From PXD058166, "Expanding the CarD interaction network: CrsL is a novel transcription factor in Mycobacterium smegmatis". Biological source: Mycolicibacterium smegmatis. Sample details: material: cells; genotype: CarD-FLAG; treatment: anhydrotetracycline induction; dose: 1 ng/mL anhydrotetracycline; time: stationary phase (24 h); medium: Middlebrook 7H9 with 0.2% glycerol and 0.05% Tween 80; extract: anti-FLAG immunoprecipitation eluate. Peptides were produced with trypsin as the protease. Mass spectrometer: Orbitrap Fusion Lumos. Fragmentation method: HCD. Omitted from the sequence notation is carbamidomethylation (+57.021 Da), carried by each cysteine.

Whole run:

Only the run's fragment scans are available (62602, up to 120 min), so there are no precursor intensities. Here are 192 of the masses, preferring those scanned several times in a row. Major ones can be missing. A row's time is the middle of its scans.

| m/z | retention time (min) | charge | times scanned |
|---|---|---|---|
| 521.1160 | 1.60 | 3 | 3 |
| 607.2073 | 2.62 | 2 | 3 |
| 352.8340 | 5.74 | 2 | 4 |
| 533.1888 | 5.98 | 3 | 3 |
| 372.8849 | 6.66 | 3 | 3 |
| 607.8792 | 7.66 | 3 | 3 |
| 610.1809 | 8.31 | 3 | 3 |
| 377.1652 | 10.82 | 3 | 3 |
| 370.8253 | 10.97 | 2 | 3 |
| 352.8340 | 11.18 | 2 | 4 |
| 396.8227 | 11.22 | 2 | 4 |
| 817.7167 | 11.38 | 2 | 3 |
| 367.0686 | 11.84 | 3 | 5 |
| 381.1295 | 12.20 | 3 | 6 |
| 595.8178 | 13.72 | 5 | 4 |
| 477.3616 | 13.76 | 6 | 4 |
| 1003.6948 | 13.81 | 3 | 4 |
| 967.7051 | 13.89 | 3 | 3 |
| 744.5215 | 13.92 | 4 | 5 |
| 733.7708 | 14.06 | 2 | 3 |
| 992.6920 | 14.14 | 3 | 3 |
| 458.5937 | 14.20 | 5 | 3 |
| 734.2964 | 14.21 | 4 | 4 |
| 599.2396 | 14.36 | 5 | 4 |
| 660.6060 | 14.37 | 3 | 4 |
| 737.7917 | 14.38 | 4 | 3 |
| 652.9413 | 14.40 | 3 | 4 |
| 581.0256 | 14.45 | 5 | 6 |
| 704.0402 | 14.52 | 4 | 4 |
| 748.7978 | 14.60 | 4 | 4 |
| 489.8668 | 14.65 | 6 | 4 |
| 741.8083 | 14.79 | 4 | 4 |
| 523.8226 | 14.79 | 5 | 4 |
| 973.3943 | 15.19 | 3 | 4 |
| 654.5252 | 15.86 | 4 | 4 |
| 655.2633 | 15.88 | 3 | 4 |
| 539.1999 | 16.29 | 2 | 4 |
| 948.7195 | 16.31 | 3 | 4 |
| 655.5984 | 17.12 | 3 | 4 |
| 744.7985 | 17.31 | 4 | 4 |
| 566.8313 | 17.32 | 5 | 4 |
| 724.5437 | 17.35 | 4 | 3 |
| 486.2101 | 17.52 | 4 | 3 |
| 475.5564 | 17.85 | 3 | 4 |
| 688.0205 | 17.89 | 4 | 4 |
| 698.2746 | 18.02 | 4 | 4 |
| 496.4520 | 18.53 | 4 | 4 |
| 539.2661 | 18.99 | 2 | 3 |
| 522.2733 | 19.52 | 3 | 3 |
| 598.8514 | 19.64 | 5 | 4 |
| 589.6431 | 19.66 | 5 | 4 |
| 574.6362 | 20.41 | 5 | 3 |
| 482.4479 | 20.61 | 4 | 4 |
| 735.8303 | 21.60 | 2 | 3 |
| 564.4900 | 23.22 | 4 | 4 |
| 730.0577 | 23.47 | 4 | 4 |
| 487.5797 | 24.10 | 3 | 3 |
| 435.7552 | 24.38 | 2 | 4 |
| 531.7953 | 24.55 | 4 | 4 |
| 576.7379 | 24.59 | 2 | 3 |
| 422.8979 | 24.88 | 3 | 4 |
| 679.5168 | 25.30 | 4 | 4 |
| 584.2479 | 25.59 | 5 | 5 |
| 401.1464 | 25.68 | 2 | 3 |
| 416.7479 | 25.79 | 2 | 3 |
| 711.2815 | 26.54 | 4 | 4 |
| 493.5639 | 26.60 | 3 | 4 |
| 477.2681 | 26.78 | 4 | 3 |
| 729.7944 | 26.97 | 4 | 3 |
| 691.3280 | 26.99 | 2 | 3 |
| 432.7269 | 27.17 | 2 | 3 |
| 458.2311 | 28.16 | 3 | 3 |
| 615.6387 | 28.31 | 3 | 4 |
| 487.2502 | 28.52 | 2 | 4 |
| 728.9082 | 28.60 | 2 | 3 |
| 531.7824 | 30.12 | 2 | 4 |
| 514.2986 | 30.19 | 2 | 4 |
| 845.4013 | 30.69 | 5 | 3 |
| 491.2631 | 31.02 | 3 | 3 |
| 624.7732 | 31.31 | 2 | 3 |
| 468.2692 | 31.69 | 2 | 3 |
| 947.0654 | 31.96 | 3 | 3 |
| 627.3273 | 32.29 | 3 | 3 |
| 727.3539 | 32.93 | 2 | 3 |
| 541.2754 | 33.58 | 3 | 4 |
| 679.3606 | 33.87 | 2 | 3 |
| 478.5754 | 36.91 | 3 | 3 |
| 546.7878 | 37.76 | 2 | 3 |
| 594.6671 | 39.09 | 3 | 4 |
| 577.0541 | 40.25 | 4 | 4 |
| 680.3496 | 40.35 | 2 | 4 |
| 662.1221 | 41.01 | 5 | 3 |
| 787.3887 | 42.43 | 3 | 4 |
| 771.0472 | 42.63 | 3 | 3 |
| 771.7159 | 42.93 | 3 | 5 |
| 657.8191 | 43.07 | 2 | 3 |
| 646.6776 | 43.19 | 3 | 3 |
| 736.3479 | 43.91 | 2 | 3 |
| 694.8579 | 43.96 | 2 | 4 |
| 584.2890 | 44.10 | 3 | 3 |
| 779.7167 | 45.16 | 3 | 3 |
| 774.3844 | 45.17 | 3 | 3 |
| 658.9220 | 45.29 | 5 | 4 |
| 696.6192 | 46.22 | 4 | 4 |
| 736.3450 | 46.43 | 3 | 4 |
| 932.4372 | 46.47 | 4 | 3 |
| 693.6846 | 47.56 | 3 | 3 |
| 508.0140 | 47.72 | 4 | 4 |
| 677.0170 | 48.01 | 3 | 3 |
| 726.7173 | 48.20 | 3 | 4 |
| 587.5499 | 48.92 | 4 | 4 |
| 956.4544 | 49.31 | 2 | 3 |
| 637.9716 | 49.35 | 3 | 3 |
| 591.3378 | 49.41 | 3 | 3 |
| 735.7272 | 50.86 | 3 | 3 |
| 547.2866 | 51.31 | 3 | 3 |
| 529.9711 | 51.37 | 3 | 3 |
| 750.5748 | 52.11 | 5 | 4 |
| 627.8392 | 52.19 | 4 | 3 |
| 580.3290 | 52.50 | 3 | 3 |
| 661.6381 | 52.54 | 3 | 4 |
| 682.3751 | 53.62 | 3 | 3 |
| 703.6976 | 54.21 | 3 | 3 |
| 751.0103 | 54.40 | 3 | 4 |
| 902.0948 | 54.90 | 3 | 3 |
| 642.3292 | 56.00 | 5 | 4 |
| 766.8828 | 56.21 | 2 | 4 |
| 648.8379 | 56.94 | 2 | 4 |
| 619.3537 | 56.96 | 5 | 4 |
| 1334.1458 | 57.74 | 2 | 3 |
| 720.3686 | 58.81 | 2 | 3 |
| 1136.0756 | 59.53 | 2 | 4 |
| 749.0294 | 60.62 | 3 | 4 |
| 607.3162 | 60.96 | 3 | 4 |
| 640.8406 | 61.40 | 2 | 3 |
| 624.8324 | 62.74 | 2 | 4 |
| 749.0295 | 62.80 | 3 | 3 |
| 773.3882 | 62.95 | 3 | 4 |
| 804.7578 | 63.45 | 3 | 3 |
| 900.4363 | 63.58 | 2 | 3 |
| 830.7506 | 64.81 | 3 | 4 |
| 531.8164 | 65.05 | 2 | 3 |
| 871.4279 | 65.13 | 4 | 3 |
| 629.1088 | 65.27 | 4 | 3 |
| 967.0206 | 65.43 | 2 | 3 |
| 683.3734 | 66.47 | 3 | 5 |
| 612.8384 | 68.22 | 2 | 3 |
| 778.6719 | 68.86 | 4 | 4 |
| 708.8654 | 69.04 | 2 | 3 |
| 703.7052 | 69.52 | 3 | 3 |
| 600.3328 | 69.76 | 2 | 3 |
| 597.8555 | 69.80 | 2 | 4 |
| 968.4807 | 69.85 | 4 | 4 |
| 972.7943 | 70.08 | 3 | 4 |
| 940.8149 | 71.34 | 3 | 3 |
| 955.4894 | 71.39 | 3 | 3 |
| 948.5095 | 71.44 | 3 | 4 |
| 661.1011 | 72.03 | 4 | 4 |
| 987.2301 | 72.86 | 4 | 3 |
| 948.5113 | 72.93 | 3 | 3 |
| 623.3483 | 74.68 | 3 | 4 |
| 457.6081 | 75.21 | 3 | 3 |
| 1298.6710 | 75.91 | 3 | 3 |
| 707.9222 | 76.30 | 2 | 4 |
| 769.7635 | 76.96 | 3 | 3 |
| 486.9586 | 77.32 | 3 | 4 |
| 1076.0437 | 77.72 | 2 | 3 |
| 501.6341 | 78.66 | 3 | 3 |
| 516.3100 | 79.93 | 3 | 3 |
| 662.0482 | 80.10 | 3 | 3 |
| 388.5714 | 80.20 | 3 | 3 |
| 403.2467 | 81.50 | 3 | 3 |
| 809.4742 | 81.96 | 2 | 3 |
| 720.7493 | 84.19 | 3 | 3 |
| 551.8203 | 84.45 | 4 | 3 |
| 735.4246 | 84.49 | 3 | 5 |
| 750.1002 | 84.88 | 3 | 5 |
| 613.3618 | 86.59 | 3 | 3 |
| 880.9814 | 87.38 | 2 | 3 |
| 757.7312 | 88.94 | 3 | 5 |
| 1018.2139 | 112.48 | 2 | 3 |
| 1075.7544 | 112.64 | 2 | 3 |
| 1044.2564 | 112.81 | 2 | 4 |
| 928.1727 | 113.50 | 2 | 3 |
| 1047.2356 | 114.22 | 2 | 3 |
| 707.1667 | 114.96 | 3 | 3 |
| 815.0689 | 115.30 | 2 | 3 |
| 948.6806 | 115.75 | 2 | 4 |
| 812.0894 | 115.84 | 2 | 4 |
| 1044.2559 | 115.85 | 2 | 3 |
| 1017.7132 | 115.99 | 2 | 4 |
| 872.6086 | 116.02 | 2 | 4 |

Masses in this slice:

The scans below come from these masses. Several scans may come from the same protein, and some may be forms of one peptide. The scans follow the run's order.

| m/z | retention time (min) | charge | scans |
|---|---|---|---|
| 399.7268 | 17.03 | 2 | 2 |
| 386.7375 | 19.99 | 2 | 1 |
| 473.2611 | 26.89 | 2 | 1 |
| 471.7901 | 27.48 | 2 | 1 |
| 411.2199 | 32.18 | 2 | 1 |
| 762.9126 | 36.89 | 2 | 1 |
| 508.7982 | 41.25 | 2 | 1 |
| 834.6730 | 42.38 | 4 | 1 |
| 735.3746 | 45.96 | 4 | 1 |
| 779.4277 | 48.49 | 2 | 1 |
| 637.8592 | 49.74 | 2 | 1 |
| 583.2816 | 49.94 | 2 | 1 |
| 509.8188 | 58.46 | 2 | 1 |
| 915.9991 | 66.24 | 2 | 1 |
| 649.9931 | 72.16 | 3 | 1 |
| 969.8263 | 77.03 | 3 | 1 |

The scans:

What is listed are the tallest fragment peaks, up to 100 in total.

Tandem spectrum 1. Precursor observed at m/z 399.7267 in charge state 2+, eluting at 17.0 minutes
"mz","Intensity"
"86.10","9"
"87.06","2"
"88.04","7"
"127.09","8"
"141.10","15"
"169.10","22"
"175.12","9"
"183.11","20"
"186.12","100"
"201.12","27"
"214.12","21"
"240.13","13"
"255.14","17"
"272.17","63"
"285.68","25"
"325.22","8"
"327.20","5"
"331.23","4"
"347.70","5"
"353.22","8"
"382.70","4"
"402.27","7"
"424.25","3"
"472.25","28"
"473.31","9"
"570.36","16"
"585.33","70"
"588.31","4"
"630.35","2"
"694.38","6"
Top candidate: NVLAEPR (90%)
Peak assignments:
mz,ion
86.10,L/I immonium
87.06,a1
175.12,y1
186.12,a2
214.12,b2
255.14,y2-NH3
272.17,y2
327.20,b3
472.25,y4
585.33,y5

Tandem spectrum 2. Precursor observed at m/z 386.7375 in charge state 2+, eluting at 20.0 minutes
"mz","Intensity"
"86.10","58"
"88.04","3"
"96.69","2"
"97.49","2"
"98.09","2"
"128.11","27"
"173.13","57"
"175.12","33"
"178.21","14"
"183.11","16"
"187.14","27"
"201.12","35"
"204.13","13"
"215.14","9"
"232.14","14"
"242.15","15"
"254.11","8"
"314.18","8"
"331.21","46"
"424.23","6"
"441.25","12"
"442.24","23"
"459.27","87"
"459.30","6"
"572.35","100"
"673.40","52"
Top candidate: VTIQVGR (98%)
Peak assignments:
mz,ion
86.10,L/I immonium
173.13,a2
175.12,y1
183.11,b2-H2O
187.14,internal TI-CO
201.12,b2
215.14,internal TI
232.14,y2
242.15,internal IQ
314.18,y3-NH3
331.21,y3
441.25,y4-H2O
442.24,y4-NH3
459.27,y4
572.35,y5
673.40,y6

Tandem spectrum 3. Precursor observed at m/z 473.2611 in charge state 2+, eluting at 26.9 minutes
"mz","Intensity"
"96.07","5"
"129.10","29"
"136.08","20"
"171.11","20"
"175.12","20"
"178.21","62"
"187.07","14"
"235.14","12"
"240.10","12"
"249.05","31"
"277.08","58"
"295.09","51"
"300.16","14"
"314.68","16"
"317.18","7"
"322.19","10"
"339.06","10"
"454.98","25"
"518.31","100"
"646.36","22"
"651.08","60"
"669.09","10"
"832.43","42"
Top candidate: LGEQPVFR (99%)
Peak assignments:
mz,ion
171.11,b2
175.12,y1
300.16,b3
322.19,y2
518.31,y4
646.36,y5
832.43,y7

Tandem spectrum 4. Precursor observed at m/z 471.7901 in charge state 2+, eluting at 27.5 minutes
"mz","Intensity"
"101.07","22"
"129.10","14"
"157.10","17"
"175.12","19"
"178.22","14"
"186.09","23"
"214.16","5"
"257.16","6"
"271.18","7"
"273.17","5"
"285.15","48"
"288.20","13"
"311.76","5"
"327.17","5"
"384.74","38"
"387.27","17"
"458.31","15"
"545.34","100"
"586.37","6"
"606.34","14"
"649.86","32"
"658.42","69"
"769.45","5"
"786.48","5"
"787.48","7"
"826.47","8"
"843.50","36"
Top candidate: VGQISAVIR (99%)
Peak assignments:
mz,ion
101.07,Q immonium
129.10,a2
157.10,b2
175.12,y1
186.09,internal GQ
257.16,a3
271.18,y2-NH3
273.17,y5++
285.15,b3
288.20,y2
384.74,y7-H2O++
387.27,y3
458.31,y4
545.34,y5
658.42,y6
769.45,y7-NH3
786.48,y7
826.47,y8-NH3
843.50,y8

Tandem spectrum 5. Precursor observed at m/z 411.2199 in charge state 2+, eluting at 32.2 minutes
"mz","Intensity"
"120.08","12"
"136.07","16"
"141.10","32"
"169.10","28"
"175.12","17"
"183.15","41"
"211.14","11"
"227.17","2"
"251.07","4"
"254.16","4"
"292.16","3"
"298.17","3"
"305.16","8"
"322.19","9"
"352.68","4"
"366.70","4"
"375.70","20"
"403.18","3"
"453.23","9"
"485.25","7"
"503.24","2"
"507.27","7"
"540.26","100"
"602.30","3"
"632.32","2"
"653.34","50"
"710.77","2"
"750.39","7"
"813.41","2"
Top candidate: APISMFR (99%)
Peak assignments:
mz,ion
120.08,F immonium
141.10,a2
169.10,b2
175.12,y1
183.15,internal PI-CO
211.14,internal PI
298.17,internal PIS
305.16,y2-NH3
322.19,y2
366.70,y6-H2O++
375.70,y6++
453.23,y3
540.26,y4
653.34,y5
750.39,y6

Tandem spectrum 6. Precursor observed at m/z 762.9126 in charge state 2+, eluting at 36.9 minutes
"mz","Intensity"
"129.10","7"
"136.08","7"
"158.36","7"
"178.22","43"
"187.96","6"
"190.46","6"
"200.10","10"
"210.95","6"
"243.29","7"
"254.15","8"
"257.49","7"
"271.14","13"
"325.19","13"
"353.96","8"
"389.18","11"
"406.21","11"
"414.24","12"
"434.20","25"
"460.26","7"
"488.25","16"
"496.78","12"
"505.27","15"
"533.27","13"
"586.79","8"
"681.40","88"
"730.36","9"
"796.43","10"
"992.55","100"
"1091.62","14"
Top candidate: AGAAYVPVDPAVPAAR (90%)
Peak assignments:
mz,ion
136.08,Y immonium
200.10,b3
271.14,b4
406.21,a5
414.24,y4
434.20,b5
496.78,y10++
505.27,a6
533.27,b6
681.40,y7
796.43,y8
992.55,y10
1091.62,y11

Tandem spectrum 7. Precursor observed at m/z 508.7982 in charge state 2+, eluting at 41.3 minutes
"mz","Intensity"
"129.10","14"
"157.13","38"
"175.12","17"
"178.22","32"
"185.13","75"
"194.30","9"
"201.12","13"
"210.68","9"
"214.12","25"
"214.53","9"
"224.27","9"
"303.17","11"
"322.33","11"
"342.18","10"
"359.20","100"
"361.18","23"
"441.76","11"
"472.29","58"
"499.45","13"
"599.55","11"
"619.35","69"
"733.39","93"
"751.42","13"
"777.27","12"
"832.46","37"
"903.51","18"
Top candidate: LAVNFIPSR (99%)
Peak assignments:
mz,ion
157.13,a2
175.12,y1
185.13,b2
214.12,internal VN
342.18,y3-NH3
359.20,y3
361.18,internal VNF
472.29,y4
619.35,y5
733.39,y6
832.46,y7
903.51,y8

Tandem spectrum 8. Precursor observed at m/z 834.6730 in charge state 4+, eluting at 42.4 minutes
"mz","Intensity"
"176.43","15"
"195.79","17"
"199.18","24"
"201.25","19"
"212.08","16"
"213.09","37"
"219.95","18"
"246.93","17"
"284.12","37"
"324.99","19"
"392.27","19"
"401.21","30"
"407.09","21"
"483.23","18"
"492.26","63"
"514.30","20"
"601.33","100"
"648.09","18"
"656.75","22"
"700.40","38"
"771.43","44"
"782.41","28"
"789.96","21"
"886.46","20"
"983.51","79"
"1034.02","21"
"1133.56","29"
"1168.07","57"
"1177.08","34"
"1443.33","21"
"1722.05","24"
Top candidate: LLAESESDRLATIGNHSALSESAPDAVSIPER (60%)
Peak assignments:
mz,ion
199.18,a2
213.09,internal PD
284.12,internal APD
401.21,y3
492.26,y9++
601.33,y5
700.40,y6
771.43,y7
886.46,y8
983.51,y9
1168.07,b23-H2O++
1177.08,b23++

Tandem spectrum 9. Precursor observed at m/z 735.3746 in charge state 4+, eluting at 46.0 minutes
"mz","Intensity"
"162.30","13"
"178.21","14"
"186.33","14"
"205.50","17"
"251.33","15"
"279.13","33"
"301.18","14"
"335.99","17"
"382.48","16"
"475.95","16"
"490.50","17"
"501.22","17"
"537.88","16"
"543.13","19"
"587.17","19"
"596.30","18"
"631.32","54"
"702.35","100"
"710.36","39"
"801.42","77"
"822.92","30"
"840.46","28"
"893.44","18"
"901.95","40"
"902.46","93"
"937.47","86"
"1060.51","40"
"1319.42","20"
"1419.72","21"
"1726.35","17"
Top candidate: NREVVLEVVEHDPQTGAYTVASGWGPK (90%)
Peak assignments:
mz,ion
301.18,y3
631.32,y6
702.35,y7
710.36,b12++
801.42,y8
822.92,b14++
840.46,b7
893.44,b16-NH3++
901.95,b16++
902.46,y9
937.47,b17++
1060.51,b19-H2O++
1419.72,b12

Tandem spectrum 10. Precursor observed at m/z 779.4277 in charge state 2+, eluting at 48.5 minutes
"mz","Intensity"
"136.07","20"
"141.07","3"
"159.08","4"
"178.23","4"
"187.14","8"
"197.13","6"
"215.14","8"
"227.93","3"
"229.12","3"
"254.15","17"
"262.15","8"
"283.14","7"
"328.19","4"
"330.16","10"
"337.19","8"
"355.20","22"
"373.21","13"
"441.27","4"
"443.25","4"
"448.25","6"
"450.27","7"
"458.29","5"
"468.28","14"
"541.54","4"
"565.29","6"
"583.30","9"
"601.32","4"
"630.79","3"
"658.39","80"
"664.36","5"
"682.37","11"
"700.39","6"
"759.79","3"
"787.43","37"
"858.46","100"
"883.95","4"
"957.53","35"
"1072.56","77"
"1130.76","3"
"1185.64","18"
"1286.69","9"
Top candidate: GTLTLDVAEPISVSR (99%)
Peak assignments:
mz,ion
141.07,b2-H2O
159.08,b2
187.14,internal TL-CO
197.13,internal TL-H2O
215.14,internal TL
229.12,internal LD
254.15,b3-H2O
262.15,y2
328.19,internal LDV
330.16,internal TLD
355.20,b4-H2O
373.21,b4
443.25,internal LTLD
448.25,y4
468.28,b5-H2O
583.30,b6-H2O
601.32,b6
658.39,y6
682.37,b7-H2O
700.39,b7
787.43,y7
858.46,y8
957.53,y9
1072.56,y10
1185.64,y11
1286.69,y12

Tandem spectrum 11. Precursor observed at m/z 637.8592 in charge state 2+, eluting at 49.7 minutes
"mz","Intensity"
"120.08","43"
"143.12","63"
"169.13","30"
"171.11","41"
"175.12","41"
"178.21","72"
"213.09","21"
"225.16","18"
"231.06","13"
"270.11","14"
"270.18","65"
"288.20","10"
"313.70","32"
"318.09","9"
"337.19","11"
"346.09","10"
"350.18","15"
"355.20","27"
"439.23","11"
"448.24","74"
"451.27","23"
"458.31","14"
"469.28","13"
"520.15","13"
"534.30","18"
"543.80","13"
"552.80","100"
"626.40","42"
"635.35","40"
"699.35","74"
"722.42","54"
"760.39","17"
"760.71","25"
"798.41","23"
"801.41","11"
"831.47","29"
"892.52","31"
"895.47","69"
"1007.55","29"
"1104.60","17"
Top candidate: AVPDGLTYGLLR (99%)
Peak assignments:
mz,ion
143.12,a2
171.11,b2
175.12,y1
270.11,internal PDG
288.20,y2
458.31,y4
543.80,y10-H2O++
552.80,y10++
722.42,y6
892.52,y8
1007.55,y9
1104.60,y10
Probable co-eluting peptide: GLVVSSDDDEPVTM[Oxidation]YLR (3+, m/z 637.97): b3 270.18, y3 451.27, y5 699.35, y6 798.41, y7 895.47

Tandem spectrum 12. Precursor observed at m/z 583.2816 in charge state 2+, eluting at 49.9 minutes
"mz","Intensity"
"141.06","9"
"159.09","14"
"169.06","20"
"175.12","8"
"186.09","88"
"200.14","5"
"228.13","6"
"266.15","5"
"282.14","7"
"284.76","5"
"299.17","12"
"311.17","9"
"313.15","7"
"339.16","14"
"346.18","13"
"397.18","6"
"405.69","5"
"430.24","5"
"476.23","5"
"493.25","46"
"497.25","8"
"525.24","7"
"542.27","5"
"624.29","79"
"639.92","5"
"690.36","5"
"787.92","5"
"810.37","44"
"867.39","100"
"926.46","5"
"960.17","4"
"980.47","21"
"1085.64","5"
Top candidate: ANLGWMFGNR (99%)
Peak assignments:
mz,ion
159.09,W immonium
169.06,b2-NH3
175.12,y1
186.09,b2
200.14,internal NL-CO
228.13,internal NL
282.14,b3-NH3
299.17,b3
339.16,b4-NH3
346.18,y3
397.18,y6-NH3++
405.69,y6++
476.23,y4-NH3
493.25,y4
525.24,b5-NH3
542.27,b5
624.29,y5
810.37,y6
867.39,y7
980.47,y8

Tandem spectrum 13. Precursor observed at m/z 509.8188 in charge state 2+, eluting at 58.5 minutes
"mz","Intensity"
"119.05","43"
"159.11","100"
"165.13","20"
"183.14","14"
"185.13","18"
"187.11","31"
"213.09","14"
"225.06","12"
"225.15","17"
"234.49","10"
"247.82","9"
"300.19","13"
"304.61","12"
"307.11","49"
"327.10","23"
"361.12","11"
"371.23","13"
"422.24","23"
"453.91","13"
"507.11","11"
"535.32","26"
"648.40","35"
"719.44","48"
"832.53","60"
Top candidate: SVIAILGAFK (99%)
Peak assignments:
mz,ion
159.11,a2
185.13,internal IA
187.11,b2
300.19,b3
371.23,b4
422.24,y4
535.32,y5
648.40,y6
719.44,y7
832.53,y8

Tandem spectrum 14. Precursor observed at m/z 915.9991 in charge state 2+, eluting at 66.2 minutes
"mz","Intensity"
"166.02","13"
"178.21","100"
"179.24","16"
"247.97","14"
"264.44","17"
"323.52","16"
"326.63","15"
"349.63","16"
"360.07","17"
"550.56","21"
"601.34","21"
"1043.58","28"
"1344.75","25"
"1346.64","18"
Top candidate: ATSGVATTVTDLLGQLQR (60%)
Peak assignments:
mz,ion
601.34,y5
1043.58,y9
1344.75,y12

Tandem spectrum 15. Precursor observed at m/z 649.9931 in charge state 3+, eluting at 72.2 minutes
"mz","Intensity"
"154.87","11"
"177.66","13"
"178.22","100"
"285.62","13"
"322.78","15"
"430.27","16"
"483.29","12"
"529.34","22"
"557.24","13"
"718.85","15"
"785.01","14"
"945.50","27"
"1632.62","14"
Top candidate: DCLSVVDTLSDDVVLAAR (60%)
Peak assignments:
mz,ion
430.27,y4
529.34,y5
557.24,b5-H2O
945.50,y9

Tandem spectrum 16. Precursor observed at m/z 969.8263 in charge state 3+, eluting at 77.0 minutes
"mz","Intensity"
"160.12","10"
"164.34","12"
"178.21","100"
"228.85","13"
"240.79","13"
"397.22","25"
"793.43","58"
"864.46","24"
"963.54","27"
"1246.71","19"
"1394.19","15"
Top candidate: DAAQAAWGSVLEGFETPTLVAPPAQAGPR (60%)
Peak assignments:
mz,ion
397.22,y8++
793.43,y8
864.46,y9
963.54,y10

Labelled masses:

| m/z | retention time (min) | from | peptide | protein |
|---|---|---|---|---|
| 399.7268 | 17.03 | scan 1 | NVLAEPR | Deazaflavin-dependent nitroreductase family protein (I7FI08) |
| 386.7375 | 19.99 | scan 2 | VTIQVGR | Deazaflavin-dependent nitroreductase family protein (I7FI08) |
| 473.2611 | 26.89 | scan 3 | LGEQPVFR | mps1 |
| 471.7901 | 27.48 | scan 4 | VGQISAVIR | rplF |
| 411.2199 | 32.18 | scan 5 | APISMFR | Deazaflavin-dependent nitroreductase family protein (I7FI08) |
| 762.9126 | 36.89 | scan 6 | AGAAYVPVDPAVPAAR | mps1 |
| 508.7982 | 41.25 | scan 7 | LAVNFIPSR | mps1 |
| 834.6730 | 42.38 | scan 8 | LLAESESDRLATIGNHSALSESAPDAVSIPER (uncertain) | mps1, if the peptide is right |
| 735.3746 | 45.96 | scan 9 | NREVVLEVVEHDPQTGAYTVASGWGPK | Deazaflavin-dependent nitroreductase family protein (I7FI08) |
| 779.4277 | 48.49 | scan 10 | GTLTLDVAEPISVSR | rplF |
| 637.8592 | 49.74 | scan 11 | AVPDGLTYGLLR | mps1 |
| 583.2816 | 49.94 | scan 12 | ANLGWMFGNR | Deazaflavin-dependent nitroreductase family protein (I7FI08) |
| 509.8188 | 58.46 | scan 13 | SVIAILGAFK | mps1 |
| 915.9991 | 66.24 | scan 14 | ATSGVATTVTDLLGQLQR (uncertain) | mps1, if the peptide is right |
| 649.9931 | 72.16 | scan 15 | DCLSVVDTLSDDVVLAAR (uncertain) | mps1, if the peptide is right |
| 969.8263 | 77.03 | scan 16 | DAAQAAWGSVLEGFETPTLVAPPAQAGPR (uncertain) | mps1, if the peptide is right |

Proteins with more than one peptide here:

- Scans 1, 2, 5, 9 and 12: 5 peptides of Deazaflavin-dependent nitroreductase family protein (MSMEI_1937, I7FI08). These scans cover residues 20-36, 50-76 and 82-95 of its 162 residues.
- Scans 3, 6, 7, 11 and 13: 5 peptides of Non-ribosomal peptide synthetase (mps1, Q3L892). These scans cover residues 348-356, 522-547, 1352-1363 and 1622-1629 of its 3431 residues. Scans 8, 14, 15 and 16 may belong here too.
- Scans 4 and 10: 2 peptides of Large ribosomal subunit protein uL6 (rplF, A0QSG4). These scans cover residues 31-45 and 142-150 of its 179 residues.